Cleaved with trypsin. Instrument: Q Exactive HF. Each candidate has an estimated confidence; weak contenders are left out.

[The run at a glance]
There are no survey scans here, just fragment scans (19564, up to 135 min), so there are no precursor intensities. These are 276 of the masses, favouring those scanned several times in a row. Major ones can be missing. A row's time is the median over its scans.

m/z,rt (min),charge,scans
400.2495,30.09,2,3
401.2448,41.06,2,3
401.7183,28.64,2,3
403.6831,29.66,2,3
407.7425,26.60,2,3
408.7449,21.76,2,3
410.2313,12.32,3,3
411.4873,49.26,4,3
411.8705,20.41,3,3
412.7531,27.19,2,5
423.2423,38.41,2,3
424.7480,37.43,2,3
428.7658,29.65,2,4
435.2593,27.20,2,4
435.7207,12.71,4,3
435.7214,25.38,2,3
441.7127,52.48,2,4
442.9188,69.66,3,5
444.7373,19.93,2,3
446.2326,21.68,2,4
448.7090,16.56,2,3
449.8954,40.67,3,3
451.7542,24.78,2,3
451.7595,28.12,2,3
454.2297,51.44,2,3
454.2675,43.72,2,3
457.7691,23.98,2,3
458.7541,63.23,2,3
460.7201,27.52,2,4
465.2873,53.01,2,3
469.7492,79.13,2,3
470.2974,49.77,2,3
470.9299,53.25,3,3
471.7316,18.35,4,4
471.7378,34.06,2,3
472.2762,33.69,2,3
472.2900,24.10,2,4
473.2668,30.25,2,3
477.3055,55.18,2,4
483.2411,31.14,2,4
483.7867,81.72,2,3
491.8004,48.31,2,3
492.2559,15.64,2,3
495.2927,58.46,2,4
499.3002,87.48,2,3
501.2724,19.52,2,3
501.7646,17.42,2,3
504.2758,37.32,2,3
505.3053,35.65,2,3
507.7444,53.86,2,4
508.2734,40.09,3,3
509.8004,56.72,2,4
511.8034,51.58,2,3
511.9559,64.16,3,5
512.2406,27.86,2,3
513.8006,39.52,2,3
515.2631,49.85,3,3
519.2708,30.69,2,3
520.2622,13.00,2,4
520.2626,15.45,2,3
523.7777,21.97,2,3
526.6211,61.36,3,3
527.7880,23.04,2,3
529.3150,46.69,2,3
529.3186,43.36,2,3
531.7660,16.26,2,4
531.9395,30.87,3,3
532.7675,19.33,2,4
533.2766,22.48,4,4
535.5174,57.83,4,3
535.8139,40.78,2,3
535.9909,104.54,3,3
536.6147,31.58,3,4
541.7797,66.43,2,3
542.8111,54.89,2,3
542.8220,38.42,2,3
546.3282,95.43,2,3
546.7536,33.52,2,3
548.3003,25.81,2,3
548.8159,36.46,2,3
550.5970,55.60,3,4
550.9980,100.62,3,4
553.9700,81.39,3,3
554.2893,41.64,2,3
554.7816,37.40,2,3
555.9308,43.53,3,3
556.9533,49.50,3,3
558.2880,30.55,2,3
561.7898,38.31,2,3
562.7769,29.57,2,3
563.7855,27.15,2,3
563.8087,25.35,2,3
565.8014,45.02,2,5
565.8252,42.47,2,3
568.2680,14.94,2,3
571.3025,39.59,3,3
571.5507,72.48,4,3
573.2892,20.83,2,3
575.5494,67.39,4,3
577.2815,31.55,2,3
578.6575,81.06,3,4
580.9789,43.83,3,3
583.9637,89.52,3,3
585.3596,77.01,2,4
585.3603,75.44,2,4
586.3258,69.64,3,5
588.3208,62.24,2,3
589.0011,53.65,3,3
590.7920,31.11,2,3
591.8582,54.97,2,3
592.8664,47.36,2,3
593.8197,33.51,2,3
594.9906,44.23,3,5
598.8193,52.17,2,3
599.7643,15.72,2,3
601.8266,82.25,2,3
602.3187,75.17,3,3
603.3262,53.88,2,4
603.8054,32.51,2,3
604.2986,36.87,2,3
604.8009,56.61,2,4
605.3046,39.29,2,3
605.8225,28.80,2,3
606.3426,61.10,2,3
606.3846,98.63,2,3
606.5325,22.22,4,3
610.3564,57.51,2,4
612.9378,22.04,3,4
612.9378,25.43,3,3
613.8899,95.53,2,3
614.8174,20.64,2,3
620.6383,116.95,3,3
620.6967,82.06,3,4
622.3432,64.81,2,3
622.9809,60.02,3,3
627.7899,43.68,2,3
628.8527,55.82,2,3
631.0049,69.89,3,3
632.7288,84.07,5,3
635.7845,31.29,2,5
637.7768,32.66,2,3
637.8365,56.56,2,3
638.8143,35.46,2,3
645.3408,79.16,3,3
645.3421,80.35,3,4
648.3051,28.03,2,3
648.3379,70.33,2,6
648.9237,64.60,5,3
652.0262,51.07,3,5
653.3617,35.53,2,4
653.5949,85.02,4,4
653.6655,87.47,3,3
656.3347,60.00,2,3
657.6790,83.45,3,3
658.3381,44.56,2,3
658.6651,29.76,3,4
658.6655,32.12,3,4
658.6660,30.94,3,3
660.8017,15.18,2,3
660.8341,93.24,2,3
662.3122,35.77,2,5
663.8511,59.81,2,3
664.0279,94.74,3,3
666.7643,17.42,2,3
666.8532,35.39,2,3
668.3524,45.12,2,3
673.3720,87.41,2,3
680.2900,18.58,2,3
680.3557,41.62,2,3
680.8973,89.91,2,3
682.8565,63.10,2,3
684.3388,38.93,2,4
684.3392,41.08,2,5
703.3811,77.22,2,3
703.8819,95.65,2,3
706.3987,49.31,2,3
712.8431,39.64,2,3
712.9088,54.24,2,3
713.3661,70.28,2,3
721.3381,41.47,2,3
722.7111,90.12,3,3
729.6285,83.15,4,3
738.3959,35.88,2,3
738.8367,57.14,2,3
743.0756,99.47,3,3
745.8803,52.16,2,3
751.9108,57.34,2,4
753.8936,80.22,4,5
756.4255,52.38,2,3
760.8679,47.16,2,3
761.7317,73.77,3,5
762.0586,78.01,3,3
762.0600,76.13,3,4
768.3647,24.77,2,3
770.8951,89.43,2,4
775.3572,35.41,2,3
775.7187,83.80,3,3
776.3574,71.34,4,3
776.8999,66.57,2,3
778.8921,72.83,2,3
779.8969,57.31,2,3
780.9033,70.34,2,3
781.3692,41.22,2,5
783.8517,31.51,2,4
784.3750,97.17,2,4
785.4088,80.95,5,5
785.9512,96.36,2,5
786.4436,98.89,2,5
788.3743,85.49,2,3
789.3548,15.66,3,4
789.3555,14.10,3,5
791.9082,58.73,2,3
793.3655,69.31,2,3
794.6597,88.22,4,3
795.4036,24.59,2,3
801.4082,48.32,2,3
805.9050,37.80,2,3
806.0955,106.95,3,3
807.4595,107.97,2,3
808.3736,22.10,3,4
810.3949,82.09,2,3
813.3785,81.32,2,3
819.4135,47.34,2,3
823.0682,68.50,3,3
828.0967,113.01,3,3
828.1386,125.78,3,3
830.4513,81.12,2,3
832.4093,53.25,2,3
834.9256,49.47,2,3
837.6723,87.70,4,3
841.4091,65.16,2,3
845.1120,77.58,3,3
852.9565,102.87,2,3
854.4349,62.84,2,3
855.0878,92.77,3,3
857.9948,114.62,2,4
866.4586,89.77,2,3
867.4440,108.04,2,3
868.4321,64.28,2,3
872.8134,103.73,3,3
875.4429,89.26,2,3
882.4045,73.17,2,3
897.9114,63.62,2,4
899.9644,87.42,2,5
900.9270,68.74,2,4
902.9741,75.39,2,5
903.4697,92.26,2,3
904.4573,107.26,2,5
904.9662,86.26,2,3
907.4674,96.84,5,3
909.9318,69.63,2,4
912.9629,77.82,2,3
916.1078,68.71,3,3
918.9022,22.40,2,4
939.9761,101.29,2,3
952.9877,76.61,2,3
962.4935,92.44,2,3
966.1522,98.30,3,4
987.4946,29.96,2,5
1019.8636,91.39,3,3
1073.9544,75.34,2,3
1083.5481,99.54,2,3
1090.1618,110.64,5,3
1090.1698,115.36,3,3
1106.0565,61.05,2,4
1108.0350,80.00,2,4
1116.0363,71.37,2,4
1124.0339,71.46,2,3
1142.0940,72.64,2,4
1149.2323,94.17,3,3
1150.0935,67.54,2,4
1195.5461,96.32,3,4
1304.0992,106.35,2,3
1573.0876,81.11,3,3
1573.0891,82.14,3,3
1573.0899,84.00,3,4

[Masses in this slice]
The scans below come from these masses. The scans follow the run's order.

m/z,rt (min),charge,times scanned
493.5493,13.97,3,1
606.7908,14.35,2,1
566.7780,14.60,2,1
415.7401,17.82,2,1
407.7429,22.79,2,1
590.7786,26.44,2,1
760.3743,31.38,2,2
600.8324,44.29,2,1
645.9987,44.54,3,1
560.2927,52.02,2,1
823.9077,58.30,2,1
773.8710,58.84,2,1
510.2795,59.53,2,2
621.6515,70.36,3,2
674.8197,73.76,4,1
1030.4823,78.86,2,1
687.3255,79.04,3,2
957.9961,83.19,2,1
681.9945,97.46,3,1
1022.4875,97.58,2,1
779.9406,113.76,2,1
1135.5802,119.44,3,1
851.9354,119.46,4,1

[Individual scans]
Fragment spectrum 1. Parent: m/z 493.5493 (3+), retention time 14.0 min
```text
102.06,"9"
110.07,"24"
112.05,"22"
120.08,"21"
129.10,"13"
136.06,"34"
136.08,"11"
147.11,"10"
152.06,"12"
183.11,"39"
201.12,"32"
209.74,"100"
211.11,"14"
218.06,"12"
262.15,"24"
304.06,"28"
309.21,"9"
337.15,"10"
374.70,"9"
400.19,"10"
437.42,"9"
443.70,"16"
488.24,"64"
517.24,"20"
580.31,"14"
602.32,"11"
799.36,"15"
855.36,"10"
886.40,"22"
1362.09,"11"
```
Likeliest peptide: EVGC[Carbamidomethyl]FSSSHPESR
Assignment confidence: highly likely
Ions assigned:
- a1, 102.06
- imm H, 110.07
- imm F, 120.08
- a2, 201.12
- b2-H2O, 211.11
- int(GC[Carbamidomethyl]), 218.06
- y2, 262.15
- y7++, 400.19
- y8++, 443.70
- y4, 488.24
- y9++, 517.24
- y7, 799.36
- y8, 886.40

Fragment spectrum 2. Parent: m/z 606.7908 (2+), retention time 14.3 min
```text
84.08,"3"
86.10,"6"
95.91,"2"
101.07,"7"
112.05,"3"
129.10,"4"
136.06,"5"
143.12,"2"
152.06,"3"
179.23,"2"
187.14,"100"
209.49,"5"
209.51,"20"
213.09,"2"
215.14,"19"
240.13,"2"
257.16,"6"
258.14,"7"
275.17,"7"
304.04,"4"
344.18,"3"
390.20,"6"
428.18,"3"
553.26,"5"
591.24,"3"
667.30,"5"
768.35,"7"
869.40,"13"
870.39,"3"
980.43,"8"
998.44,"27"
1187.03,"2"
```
Likeliest peptide: TIETTNYDQK
Assignment confidence: almost certain
Ions assigned:
- imm K-NH3, 84.08
- imm L/I, 86.10
- imm Q, 101.07
- y1-H2O, 129.10
- a2, 187.14
- b2, 215.14
- y2-H2O, 257.16
- y2-NH3, 258.14
- y2, 275.17
- b3, 344.18
- y3, 390.20
- y4, 553.26
- y5, 667.30
- y6, 768.35
- y7, 869.40
- y8-H2O, 980.43
- y8, 998.44

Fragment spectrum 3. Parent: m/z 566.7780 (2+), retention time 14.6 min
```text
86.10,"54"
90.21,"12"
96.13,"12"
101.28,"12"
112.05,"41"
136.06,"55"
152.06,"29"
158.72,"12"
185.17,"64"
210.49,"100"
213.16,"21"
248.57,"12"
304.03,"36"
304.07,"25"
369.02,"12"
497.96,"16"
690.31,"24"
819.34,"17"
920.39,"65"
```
Likeliest peptide: LVTEDEAAER
Assignment confidence: highly likely
Ions assigned:
- imm L/I, 86.10
- a2, 185.17
- b2, 213.16
- y6, 690.31
- y7, 819.34
- y8, 920.39

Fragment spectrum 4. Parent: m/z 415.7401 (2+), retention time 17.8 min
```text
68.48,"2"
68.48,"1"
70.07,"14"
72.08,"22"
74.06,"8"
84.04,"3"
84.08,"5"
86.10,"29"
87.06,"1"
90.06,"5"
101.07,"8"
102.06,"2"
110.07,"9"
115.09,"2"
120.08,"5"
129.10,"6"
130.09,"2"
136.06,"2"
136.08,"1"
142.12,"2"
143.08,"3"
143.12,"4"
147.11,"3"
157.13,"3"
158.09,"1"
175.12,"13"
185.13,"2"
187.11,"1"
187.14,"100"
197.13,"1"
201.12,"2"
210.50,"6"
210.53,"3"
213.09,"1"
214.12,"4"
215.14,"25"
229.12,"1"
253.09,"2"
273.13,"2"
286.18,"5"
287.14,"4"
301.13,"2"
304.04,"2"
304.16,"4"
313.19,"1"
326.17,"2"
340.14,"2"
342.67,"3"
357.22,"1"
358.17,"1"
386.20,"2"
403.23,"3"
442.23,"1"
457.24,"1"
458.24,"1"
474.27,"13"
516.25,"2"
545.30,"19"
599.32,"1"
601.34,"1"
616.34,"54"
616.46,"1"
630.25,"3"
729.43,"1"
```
Likeliest peptide: TLAAAVER
Assignment confidence: almost certain
Ions assigned:
- imm V, 72.08
- a1, 74.06
- imm E-H2O, 84.04
- imm L/I, 86.10
- imm E, 102.06
- int(AA-CO), 115.09
- int(AA), 143.08
- int(LA-CO), 157.13
- y1-NH3, 158.09
- y1, 175.12
- int(LA), 185.13
- a2, 187.14
- b2-H2O, 197.13
- int(VE-CO), 201.12
- int(AAA), 214.12
- b2, 215.14
- int(VE), 229.12
- b3, 286.18
- y2-NH3, 287.14
- y2, 304.16
- int(AAAV), 313.19
- b4, 357.22
- y3-NH3, 386.20
- y3, 403.23
- y4-NH3, 457.24
- y4, 474.27
- y5, 545.30
- y6-NH3, 599.32
- y6, 616.34
- y7, 729.43

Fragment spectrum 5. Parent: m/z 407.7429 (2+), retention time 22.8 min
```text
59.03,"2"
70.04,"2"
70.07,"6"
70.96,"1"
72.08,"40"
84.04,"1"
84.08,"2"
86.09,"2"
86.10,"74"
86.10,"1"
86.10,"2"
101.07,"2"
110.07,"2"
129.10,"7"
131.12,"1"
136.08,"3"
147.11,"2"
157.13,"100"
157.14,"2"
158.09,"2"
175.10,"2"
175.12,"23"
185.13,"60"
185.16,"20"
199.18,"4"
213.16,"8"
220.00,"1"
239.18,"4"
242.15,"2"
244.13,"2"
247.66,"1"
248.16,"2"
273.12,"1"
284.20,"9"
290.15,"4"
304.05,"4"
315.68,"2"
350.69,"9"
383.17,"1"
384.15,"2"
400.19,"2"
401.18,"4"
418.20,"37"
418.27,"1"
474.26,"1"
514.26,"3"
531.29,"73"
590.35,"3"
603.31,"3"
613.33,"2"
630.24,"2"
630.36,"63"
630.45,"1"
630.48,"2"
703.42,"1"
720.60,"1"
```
Likeliest peptide: ALVLQDR
Assignment confidence: almost certain
Ions assigned:
- imm V, 72.08
- imm Q-NH3, 84.04
- imm L/I, 86.10
- imm Q, 101.07
- a2, 157.13
- y1-NH3, 158.09
- y1, 175.12
- b2, 185.13
- int(LV-CO), 185.16
- int(LV), 213.16
- int(LQ), 242.15
- y2-NH3, 273.12
- b3, 284.20
- y2, 290.15
- y5++, 315.68
- y3-H2O, 400.19
- y3-NH3, 401.18
- y3, 418.20
- y4-NH3, 514.26
- y4, 531.29
- y5-NH3, 613.33
- y5, 630.36

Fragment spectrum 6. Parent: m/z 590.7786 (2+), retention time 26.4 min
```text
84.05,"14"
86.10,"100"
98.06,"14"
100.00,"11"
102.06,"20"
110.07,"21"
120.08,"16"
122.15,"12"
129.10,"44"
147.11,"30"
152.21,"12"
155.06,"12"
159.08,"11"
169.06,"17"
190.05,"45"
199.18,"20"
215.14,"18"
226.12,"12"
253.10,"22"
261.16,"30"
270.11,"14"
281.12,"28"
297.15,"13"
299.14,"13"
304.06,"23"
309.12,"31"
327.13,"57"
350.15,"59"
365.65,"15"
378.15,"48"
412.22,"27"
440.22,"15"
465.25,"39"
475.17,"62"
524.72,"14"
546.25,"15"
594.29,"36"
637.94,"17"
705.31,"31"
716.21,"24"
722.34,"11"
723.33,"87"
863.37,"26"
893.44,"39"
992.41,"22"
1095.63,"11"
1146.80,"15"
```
Likeliest peptide: EGTGLEEGFNK
Assignment confidence: almost certain
Ions assigned:
- imm E-H2O, 84.05
- imm L/I, 86.10
- a1, 102.06
- imm F, 120.08
- y1-H2O, 129.10
- y1, 147.11
- a2, 159.08
- b2-H2O, 169.06
- y2, 261.16
- b3-H2O, 270.11
- b4-H2O, 327.13
- b5-H2O, 440.22
- y4, 465.25
- y5, 594.29
- y6-H2O, 705.31
- y6, 723.33
- y8, 893.44

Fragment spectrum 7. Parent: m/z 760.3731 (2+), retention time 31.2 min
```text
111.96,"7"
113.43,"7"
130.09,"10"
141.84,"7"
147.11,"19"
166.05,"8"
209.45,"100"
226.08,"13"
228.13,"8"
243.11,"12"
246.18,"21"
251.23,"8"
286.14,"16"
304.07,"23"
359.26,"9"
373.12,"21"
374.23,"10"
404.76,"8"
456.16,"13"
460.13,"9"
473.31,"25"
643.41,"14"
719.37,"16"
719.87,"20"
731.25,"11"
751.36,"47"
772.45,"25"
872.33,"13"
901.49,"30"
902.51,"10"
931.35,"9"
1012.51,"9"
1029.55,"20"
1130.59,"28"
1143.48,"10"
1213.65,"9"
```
Likeliest peptide: QNM[Oxidation]TQEEAVNLVK
Assignment confidence: almost certain
Ions assigned:
- y1-NH3, 130.09
- y1, 147.11
- b2-NH3, 226.08
- int(NL), 228.13
- b2, 243.11
- y2, 246.18
- y3, 359.26
- b3-NH3, 373.12
- y4, 473.31
- y6, 643.41
- b6-NH3, 731.25
- parent-H2O++, 751.36
- y7, 772.45
- y8, 901.49
- b8-NH3, 931.35
- y9-NH3, 1012.51
- y9, 1029.55
- y10, 1130.59
- b10-H2O, 1143.48

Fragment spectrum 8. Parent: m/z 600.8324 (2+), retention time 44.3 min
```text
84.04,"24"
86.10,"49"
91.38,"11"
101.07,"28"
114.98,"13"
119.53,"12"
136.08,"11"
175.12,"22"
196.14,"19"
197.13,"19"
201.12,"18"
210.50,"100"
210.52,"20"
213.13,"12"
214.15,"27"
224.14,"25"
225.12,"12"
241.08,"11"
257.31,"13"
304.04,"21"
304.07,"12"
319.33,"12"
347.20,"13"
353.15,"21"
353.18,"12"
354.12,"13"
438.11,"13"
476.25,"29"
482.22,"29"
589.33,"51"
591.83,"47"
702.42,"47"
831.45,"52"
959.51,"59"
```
Likeliest peptide: QLQELIETAR
Assignment confidence: almost certain
Ions assigned:
- imm E-H2O, 84.04
- imm L/I, 86.10
- a1, 101.07
- y1, 175.12
- a2, 214.15
- b2-H2O, 224.14
- b2-NH3, 225.12
- y3, 347.20
- b3-NH3, 353.18
- y4, 476.25
- b4-NH3, 482.22
- y5, 589.33
- parent-H2O++, 591.83
- y6, 702.42
- y7, 831.45
- y8, 959.51

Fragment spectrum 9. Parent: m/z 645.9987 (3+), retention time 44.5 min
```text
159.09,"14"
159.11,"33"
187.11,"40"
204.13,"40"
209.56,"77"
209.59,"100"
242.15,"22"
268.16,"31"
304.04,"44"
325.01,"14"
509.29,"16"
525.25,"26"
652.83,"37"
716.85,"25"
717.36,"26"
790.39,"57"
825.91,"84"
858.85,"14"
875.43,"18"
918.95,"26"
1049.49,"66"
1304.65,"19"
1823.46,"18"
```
Likeliest peptide: VSVAFQGDDARVLTSGEGK
Assignment confidence: highly likely
Ions assigned:
- a2, 159.11
- b2, 187.11
- y2, 204.13
- b3-H2O, 268.16
- y10++, 509.29
- y13++, 652.83
- y14++, 716.85
- y14++ M+1, 717.36
- y15++, 790.39
- y16++, 825.91
- y17++, 875.43
- y18++, 918.95
- y13, 1304.65

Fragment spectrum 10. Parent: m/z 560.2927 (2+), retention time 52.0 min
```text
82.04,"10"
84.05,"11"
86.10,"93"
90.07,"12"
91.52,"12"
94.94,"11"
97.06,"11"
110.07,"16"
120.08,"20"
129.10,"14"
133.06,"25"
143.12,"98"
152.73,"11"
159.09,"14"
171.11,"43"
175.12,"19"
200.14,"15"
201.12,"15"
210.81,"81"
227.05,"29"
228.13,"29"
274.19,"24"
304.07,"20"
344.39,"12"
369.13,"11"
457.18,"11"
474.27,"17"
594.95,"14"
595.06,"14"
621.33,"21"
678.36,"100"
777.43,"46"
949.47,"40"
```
Likeliest peptide: GIGDVGFAEVR
Assignment confidence: almost certain
Ions assigned:
- imm E-H2O, 84.05
- imm L/I, 86.10
- imm F, 120.08
- a2, 143.12
- b2, 171.11
- y1, 175.12
- a3, 200.14
- b3, 228.13
- y2, 274.19
- y4, 474.27
- y5, 621.33
- y6, 678.36
- y7, 777.43
- y9, 949.47

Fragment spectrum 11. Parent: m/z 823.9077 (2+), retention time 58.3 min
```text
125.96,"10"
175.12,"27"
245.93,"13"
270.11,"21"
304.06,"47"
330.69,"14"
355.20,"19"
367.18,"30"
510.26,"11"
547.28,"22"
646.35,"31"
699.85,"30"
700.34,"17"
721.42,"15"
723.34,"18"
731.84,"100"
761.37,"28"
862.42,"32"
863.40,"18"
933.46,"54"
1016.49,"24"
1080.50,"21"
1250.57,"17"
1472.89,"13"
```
Likeliest peptide: ALPDGLM[Oxidation]ATDVSGLDR
Assignment confidence: almost certain
Ions assigned:
- y1, 175.12
- int(PDG), 270.11
- y5, 547.28
- y6, 646.35
- y14-CH4SO++, 699.85
- y14-NH3++, 723.34
- y14++, 731.84
- y7, 761.37
- y8, 862.42
- y9, 933.46
- y10, 1080.50

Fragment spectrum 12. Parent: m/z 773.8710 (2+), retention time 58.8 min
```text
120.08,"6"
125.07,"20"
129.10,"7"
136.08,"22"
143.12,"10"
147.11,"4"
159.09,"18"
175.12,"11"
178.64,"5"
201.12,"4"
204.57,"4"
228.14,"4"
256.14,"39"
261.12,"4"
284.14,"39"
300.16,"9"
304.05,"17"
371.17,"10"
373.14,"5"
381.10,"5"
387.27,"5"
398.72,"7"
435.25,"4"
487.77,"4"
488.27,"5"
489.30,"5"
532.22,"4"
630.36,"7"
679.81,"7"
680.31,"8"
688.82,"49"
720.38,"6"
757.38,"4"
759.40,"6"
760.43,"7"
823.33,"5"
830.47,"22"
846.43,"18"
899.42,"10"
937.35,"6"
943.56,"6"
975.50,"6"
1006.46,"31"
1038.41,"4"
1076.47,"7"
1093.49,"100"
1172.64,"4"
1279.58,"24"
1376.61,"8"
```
Likeliest peptide: GLPWSC[Carbamidomethyl]SENEIVR
Assignment confidence: almost certain
Ions assigned:
- a2, 143.12
- imm W, 159.09
- y1, 175.12
- int(PW-CO), 256.14
- int(PW), 284.14
- int(PWS), 371.17
- y3, 387.27
- y5, 630.36
- y11-H2O++, 679.81
- y11-NH3++, 680.31
- y11++, 688.82
- y6, 759.40
- y7, 846.43
- y8, 1006.46
- y9-NH3, 1076.47
- y9, 1093.49
- y10, 1279.58

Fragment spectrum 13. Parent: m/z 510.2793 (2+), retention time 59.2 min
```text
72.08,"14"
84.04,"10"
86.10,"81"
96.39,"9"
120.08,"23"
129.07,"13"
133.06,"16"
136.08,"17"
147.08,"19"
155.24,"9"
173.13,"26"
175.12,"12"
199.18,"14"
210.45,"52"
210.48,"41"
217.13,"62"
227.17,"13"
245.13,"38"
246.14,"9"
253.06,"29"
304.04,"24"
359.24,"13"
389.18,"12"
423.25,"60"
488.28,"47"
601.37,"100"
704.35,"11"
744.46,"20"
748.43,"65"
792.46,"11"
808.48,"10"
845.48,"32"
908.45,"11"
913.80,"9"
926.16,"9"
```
Likeliest peptide: SSPFLEALR
Assignment confidence: about even
Lower-ranked matches: SSPFLEAIR - about even
Leucine and isoleucine cannot be told apart here.
Ions assigned, assuming the first:
- imm E-H2O, 84.04
- imm L/I, 86.10
- imm F, 120.08
- a2, 147.08
- y1, 175.12
- int(PF-CO), 217.13
- int(PF), 245.13
- y3, 359.24
- y7++, 423.25
- y4, 488.28
- y5, 601.37
- y6, 748.43
- y7, 845.48

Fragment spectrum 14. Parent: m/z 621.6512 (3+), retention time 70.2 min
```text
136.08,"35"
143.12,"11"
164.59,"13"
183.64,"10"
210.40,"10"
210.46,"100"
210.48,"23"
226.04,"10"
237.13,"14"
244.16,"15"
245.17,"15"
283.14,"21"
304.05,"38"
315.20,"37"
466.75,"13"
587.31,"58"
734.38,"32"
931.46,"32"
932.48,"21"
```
Likeliest peptide: YFDVHVGLPTFGGSAPAK
Assignment confidence: about even
Ions assigned:
- imm Y, 136.08
- int(VH), 237.13
- a2, 283.14
- y3, 315.20
- y10++, 466.75
- y7, 587.31
- y8, 734.38
- b8, 931.46
- y10, 932.48

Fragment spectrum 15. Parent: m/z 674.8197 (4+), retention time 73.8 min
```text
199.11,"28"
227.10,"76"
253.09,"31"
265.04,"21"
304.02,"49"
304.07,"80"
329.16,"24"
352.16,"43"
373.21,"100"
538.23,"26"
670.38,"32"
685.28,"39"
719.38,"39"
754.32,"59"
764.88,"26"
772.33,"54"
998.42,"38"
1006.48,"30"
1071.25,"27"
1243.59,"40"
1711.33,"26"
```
Likeliest peptide: DHVEGFSPEVAWVTHYGDSPLPEK
Assignment confidence: highly likely
Ions assigned:
- int(PE-CO), 199.11
- int(PE), 227.10
- b2, 253.09
- b3, 352.16
- y3, 373.21
- b5, 538.23
- y6, 670.38
- b6, 685.28
- b7-H2O, 754.32
- y13++, 764.88
- b7, 772.33
- b9, 998.42
- y18++, 1006.48
- y11, 1243.59

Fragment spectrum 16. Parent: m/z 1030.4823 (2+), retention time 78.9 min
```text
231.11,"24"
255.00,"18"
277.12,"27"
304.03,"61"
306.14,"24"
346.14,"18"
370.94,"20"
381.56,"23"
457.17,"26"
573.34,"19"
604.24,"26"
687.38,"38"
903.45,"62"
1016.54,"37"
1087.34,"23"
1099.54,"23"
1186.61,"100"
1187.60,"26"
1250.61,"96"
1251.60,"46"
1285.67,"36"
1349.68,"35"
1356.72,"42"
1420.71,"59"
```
Likeliest peptide: EFESFAVSM[Oxidation]LTDNGEVLR
Assignment confidence: highly likely
Ions assigned:
- b2, 277.12
- int(SFA), 306.14
- y5, 573.34
- y6, 687.38
- y8, 903.45
- y9, 1016.54
- y11-CH4SO, 1186.61
- y11, 1250.61
- y12-CH4SO, 1285.67
- y12, 1349.68
- y13-CH4SO, 1356.72
- y13, 1420.71

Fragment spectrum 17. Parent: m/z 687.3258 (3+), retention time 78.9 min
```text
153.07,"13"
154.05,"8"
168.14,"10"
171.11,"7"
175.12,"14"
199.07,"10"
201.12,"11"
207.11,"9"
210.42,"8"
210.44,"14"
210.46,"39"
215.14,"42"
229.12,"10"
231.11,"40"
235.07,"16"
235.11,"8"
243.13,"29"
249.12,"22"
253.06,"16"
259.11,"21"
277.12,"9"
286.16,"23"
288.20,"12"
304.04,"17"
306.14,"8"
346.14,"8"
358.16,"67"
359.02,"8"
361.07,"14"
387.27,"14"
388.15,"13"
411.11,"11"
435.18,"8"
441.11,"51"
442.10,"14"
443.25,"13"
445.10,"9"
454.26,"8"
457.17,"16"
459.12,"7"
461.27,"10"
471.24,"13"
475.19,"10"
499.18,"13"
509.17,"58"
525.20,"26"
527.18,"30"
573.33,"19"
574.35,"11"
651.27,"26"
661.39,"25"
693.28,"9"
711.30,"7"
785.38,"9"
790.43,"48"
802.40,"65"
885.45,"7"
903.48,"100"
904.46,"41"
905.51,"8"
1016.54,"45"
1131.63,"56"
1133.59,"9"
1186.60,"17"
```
Same neutral mass as scan 16, at another charge and at about the same time. Shared peaks include that scan's b2, y5 and y9.
Likeliest peptide: EFESFAVSM[Oxidation]LTDNGEVLR
Assignment confidence: highly likely
Ions assigned:
- y1, 175.12
- a2, 249.12
- b2-H2O, 259.11
- b2, 277.12
- y2, 288.20
- int(SFA), 306.14
- y3, 387.27
- b3-H2O, 388.15
- int(ESFA), 435.18
- b4-H2O, 475.19
- y5, 573.33
- b6-H2O, 693.28
- b6, 711.30
- y7-NH3, 785.38
- y7, 802.40
- y8-H2O, 885.45
- y9, 1016.54
- y11-CH4SO, 1186.60
Looks chimeric with: LEDILESINSIK, charge 2, m/z 687.38; its peaks: b2 243.13, b3 358.16, y4 461.27, b4 471.24, y6 661.39, y7 790.43, y10 1131.63

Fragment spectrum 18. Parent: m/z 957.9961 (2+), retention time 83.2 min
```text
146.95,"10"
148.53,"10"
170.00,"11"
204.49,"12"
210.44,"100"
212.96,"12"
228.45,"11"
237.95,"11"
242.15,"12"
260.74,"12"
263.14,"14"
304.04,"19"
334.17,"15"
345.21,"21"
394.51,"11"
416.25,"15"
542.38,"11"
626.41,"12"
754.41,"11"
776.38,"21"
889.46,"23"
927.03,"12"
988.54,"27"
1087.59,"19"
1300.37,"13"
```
Likeliest peptide: YVAAYLM[Oxidation]VVLSGTDAPTK
Assignment confidence: highly likely
Ions assigned:
- int(VAA), 242.15
- b2, 263.14
- b3, 334.17
- y3, 345.21
- y4, 416.25
- y8, 776.38
- y9, 889.46
- y10, 988.54
- y11, 1087.59

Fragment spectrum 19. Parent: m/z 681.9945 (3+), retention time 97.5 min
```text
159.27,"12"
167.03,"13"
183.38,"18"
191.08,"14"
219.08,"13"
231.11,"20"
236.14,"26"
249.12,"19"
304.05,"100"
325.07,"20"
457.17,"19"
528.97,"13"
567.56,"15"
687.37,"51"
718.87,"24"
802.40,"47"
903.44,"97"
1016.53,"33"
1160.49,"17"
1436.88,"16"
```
Compared with scan 16, the neutral mass is about 15.99 Da lighter. Recurring here: scan 16's y6, y8 and y9.
Likeliest peptide: EFESFAVSMLTDNGEVLR
Assignment confidence: about even
Ions assigned:
- int(SM), 219.08
- a2, 249.12
- y6, 687.37
- y7, 802.40
- y8, 903.44
- y9, 1016.53

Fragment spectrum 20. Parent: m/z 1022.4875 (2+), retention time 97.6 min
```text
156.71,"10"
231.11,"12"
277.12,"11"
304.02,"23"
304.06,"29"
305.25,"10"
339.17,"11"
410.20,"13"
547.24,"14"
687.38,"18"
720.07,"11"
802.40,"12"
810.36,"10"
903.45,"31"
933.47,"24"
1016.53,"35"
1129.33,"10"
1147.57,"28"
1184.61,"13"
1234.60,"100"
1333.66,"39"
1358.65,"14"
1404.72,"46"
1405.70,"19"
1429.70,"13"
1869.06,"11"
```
Relative to scan 16, this peptide measures about 15.99 Da lighter. The peaks in common include scan 16's b2, y6, y8 and y9. Shifted by that mass: that scan's y11 to 1234.60, y12 to 1333.66, y13 to 1404.72.
Likeliest peptide: EFESFAVSMLTDNGEVLR
Assignment confidence: almost certain
Ions assigned:
- b2, 277.12
- y6, 687.38
- y7, 802.40
- b7, 810.36
- y8, 903.45
- y9, 1016.53
- y10, 1147.57
- y11, 1234.60
- y12, 1333.66
- y13, 1404.72

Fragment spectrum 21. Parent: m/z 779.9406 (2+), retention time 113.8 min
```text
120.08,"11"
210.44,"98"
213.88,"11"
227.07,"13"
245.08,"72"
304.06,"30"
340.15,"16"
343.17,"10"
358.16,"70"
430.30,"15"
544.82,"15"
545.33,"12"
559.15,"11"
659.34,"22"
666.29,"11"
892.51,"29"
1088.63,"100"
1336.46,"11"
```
Likeliest peptide: EDLIPVFSEVLGIK
Assignment confidence: highly likely
Ions assigned:
- imm F, 120.08
- b2-H2O, 227.07
- b2, 245.08
- b3-H2O, 340.15
- b3, 358.16
- y4, 430.30
- y10++, 544.82
- int(PVFSEV), 659.34
- y8, 892.51
- y10, 1088.63

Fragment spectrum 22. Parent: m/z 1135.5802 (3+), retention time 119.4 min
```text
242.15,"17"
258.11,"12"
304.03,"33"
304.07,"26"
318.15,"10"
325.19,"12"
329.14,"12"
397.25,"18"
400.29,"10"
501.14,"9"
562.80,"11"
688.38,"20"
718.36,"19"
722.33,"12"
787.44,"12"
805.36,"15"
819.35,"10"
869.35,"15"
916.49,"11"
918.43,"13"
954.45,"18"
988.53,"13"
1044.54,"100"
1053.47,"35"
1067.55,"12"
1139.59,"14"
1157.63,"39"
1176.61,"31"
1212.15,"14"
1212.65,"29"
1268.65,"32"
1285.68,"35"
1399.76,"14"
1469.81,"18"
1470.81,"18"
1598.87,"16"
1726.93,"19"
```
Likeliest peptide: VAM[Oxidation]QEFM[Oxidation]IAPVGASTIQEAIQIGAEVYQHLK
Assignment confidence: almost certain
Ions assigned:
- int(IQ), 242.15
- int(QE), 258.11
- b3, 318.15
- int(APVG), 325.19
- int(QEA), 329.14
- y3, 397.25
- y5, 688.38
- b6, 722.33
- y6, 787.44
- b7, 869.35
- y7, 916.49
- b8-CH4SO, 918.43
- y9, 1044.54
- b9, 1053.47
- y10, 1157.63
- y22++, 1176.61
- y23++, 1212.15
- y23++ M+1, 1212.65
- y11-NH3, 1268.65
- y11, 1285.68
- y13, 1469.81
- y13 M+1, 1470.81
- y14, 1598.87
- y15, 1726.93

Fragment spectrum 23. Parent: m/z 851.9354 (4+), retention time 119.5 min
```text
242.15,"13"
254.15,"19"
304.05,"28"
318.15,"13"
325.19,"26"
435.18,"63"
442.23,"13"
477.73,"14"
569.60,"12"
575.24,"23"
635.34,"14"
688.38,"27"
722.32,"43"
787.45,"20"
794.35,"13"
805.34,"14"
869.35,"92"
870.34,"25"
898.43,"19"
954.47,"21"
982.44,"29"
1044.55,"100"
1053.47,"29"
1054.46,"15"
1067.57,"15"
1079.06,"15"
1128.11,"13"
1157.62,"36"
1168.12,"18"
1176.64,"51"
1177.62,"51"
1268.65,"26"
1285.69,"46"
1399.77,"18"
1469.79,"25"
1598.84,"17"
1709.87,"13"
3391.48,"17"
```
Same neutral mass as scan 22, at another charge and at about the same time. Shared peaks include scan 22's b9, y5, y6, y9, y10, y11, y13 and y14.
Likeliest peptide: VAM[Oxidation]QEFM[Oxidation]IAPVGASTIQEAIQIGAEVYQHLK
Assignment confidence: highly likely
Ions assigned:
- int(IQ), 242.15
- b3-CH4SO, 254.15
- b3, 318.15
- int(APVG), 325.19
- int(IQEA), 442.23
- b5, 575.24
- y5, 688.38
- b6, 722.32
- y6, 787.45
- b7, 869.35
- b8, 982.44
- y9, 1044.55
- b9, 1053.47
- y21++, 1128.11
- y10, 1157.62
- y22-NH3++, 1168.12
- y22++, 1176.64
- y11-NH3, 1268.65
- y11, 1285.69
- y13, 1469.79
- y14, 1598.84
- y15-NH3, 1709.87

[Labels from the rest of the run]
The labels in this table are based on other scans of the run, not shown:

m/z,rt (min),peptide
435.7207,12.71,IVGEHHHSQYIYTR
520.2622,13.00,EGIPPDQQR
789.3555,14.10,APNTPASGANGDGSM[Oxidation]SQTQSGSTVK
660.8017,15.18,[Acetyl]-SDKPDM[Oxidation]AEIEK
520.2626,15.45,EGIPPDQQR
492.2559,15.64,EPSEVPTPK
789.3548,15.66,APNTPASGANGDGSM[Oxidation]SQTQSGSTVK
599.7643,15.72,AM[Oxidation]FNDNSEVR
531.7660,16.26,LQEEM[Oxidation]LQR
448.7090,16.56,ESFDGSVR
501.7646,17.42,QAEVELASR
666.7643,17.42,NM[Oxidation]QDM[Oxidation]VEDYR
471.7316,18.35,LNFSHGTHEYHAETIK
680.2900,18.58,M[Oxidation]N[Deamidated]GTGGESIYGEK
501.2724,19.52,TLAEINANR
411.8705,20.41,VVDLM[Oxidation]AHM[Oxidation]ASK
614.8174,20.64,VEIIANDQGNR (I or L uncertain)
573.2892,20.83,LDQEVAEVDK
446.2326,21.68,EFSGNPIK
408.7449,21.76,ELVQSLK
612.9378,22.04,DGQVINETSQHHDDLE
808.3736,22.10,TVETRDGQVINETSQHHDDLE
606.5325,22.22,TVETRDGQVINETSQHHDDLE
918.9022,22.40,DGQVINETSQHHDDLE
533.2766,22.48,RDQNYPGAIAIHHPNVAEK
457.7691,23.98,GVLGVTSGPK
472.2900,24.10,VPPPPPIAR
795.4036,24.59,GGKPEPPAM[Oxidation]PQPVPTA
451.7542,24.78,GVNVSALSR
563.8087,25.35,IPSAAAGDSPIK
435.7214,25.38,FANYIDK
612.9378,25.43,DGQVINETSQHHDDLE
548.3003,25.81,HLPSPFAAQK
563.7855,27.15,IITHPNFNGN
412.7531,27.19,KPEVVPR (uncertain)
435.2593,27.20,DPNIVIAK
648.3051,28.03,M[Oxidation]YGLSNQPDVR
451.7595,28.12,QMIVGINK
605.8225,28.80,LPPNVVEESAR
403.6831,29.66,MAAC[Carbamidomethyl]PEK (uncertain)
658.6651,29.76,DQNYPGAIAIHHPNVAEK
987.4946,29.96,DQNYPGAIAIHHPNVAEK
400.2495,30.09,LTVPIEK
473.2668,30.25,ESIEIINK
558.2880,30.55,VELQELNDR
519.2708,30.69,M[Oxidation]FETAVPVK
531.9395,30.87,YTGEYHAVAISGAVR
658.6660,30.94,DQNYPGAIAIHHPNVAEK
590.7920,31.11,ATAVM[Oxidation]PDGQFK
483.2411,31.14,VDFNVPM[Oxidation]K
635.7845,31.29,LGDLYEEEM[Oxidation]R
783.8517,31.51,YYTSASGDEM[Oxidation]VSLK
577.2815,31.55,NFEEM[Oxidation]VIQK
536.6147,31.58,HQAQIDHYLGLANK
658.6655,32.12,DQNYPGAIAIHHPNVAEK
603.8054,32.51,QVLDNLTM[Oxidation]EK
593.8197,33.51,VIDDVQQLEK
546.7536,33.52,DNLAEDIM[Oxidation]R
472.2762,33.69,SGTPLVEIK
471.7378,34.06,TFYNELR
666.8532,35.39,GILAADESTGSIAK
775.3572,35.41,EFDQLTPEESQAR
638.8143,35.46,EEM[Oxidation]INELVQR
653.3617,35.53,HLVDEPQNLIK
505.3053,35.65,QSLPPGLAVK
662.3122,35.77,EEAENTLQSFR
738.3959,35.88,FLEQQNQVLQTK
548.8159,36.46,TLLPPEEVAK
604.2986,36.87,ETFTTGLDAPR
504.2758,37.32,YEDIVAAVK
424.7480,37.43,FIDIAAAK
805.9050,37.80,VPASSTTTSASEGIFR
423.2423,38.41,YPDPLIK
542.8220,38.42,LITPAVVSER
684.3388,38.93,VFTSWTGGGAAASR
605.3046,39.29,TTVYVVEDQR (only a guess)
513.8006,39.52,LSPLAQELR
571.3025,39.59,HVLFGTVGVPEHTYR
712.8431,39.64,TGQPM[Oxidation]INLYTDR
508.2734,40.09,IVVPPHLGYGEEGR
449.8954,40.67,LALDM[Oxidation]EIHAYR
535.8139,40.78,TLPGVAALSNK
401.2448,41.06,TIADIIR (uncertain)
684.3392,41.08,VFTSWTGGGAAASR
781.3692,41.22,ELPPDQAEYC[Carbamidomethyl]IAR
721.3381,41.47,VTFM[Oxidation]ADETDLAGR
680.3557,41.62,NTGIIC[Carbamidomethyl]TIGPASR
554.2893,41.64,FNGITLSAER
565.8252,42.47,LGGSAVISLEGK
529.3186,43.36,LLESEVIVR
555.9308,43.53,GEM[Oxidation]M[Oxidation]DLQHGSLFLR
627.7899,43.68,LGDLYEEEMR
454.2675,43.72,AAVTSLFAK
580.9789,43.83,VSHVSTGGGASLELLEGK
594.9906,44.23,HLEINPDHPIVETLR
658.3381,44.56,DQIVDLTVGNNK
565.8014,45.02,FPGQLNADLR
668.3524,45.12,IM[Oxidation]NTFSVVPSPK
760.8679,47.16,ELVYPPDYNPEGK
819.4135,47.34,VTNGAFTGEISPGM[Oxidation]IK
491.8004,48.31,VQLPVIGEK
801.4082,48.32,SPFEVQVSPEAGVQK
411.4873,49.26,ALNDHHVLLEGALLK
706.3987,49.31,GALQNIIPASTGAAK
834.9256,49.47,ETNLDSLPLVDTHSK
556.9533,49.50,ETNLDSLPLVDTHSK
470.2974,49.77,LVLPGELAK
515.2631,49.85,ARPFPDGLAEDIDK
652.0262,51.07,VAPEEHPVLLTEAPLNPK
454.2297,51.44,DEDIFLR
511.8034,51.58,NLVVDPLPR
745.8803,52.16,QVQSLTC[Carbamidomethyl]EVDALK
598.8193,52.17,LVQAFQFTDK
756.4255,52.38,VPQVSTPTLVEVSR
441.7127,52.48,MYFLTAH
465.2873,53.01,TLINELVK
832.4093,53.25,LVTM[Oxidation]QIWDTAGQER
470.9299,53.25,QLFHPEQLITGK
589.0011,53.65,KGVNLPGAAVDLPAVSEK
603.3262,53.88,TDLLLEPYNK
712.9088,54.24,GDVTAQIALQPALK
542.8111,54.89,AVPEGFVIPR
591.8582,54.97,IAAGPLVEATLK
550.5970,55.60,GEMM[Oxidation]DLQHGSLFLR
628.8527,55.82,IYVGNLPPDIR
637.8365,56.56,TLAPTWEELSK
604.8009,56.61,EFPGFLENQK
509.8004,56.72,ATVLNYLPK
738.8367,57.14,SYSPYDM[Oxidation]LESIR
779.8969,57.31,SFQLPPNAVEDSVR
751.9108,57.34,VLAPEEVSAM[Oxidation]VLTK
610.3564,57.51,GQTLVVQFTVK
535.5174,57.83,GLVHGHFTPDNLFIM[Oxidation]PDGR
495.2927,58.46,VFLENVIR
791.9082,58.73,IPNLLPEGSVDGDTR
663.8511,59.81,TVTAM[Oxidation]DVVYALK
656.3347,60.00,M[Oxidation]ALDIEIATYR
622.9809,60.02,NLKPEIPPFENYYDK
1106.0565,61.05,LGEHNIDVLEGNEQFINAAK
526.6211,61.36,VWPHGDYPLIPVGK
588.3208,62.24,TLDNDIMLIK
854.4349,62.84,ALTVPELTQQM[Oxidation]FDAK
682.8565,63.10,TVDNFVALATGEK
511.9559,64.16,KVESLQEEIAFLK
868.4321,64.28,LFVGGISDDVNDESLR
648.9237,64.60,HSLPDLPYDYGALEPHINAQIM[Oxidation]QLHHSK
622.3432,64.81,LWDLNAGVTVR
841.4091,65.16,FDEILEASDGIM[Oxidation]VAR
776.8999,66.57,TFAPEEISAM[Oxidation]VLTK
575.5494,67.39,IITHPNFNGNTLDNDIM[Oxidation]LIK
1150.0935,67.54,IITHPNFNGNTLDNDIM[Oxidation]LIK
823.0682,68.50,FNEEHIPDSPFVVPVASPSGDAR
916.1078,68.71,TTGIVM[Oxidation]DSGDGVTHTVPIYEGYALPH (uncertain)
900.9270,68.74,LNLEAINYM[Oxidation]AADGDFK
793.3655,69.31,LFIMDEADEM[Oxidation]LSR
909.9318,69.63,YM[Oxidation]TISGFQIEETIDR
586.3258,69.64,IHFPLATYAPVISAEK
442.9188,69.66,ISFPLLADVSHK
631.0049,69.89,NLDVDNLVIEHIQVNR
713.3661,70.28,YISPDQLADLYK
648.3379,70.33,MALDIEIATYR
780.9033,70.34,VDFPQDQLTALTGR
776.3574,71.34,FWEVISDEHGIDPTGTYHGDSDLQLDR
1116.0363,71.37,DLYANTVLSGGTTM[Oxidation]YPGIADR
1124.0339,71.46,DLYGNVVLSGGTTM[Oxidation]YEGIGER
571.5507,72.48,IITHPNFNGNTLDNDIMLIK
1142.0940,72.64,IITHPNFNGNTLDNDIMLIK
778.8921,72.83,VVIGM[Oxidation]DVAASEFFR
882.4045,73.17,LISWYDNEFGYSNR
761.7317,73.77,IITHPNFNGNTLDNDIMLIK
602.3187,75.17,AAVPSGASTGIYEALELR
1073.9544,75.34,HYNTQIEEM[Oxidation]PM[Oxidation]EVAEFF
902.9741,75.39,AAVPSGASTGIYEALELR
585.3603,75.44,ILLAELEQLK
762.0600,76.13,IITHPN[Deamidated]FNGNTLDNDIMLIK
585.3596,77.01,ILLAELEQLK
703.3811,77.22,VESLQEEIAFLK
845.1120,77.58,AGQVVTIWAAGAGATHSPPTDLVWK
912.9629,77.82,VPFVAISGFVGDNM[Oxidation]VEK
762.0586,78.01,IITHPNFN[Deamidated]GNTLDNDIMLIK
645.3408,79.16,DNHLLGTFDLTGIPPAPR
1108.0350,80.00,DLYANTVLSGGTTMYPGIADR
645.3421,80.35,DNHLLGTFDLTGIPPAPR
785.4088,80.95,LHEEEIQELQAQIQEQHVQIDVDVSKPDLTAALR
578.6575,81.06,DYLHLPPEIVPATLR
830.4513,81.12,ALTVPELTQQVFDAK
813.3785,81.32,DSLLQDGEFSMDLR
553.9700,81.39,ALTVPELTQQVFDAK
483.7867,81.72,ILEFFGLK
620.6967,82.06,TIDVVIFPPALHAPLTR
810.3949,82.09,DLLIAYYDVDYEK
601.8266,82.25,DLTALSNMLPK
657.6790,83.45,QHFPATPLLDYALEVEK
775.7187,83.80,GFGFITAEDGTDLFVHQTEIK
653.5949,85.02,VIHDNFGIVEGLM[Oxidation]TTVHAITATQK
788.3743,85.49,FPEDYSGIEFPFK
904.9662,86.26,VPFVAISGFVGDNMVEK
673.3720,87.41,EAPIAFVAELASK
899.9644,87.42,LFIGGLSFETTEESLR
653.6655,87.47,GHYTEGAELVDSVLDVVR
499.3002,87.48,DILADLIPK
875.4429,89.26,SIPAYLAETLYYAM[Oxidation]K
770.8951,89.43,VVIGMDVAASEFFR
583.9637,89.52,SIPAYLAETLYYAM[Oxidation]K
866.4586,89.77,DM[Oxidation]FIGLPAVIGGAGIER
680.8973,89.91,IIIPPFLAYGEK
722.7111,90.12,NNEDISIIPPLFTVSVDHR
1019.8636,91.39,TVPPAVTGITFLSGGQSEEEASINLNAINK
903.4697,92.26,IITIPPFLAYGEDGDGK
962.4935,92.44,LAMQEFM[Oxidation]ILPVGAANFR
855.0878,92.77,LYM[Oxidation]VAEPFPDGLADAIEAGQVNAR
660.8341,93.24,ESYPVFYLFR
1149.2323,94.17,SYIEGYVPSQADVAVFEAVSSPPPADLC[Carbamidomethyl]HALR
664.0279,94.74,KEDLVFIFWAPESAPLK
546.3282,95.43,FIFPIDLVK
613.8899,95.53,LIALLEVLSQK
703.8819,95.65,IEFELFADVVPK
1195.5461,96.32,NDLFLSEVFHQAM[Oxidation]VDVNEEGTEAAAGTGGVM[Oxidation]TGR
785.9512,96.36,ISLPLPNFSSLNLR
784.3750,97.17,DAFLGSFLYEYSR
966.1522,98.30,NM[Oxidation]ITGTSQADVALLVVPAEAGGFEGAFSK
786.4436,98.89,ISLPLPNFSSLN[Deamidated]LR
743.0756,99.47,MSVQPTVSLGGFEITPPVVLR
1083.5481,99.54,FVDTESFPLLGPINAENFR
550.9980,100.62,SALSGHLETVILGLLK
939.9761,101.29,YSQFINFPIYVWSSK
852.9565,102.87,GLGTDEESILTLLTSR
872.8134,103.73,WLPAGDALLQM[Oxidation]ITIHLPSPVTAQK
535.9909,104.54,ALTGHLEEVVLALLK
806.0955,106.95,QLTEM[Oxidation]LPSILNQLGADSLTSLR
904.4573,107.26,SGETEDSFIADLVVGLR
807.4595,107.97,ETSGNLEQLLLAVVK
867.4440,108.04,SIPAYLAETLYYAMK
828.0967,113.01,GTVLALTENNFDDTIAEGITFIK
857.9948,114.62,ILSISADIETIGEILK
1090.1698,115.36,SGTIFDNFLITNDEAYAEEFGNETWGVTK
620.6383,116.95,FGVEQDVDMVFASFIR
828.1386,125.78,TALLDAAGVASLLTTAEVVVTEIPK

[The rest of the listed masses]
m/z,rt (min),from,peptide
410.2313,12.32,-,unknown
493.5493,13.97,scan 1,EVGC[Carbamidomethyl]FSSSHPESR
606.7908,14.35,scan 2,TIETTNYDQK
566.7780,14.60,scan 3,LVTEDEAAER
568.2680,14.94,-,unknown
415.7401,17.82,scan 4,TLAAAVER
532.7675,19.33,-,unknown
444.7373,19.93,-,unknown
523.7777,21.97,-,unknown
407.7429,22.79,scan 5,ALVLQDR
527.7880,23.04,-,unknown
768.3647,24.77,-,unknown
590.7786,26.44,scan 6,EGTGLEEGFNK
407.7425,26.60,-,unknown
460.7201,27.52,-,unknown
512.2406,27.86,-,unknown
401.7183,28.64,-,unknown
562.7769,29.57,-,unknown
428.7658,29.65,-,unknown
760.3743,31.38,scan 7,QNM[Oxidation]TQEEAVNLVK
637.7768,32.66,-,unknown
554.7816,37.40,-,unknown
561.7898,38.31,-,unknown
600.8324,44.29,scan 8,QLQELIETAR
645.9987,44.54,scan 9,VSVAFQGDDARVLTSGEGK
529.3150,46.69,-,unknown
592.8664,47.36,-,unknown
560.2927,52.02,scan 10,GIGDVGFAEVR
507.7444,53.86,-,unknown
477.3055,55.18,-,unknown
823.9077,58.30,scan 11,ALPDGLM[Oxidation]ATDVSGLDR
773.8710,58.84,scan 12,GLPWSC[Carbamidomethyl]SENEIVR
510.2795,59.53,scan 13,SSPFLEALR (I or L uncertain)
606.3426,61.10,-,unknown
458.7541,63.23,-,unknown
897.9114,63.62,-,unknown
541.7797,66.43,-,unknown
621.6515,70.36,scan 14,YFDVHVGLPTFGGSAPAK (uncertain)
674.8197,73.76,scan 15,DHVEGFSPEVAWVTHYGDSPLPEK
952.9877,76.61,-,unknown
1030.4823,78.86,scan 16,EFESFAVSM[Oxidation]LTDNGEVLR
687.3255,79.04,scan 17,EFESFAVSM[Oxidation]LTDNGEVLR
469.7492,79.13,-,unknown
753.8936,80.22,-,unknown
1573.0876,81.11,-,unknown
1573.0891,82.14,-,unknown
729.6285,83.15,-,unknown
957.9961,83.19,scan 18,YVAAYLM[Oxidation]VVLSGTDAPTK
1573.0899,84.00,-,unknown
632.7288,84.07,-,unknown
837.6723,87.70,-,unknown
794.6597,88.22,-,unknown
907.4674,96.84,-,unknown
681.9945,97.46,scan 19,EFESFAVSMLTDNGEVLR (uncertain)
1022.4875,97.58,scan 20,EFESFAVSMLTDNGEVLR
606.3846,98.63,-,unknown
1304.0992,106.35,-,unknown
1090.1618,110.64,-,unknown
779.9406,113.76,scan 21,EDLIPVFSEVLGIK
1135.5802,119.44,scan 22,VAM[Oxidation]QEFM[Oxidation]IAPVGASTIQEAIQIGAEVYQHLK
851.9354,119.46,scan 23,VAM[Oxidation]QEFM[Oxidation]IAPVGASTIQEAIQIGAEVYQHLK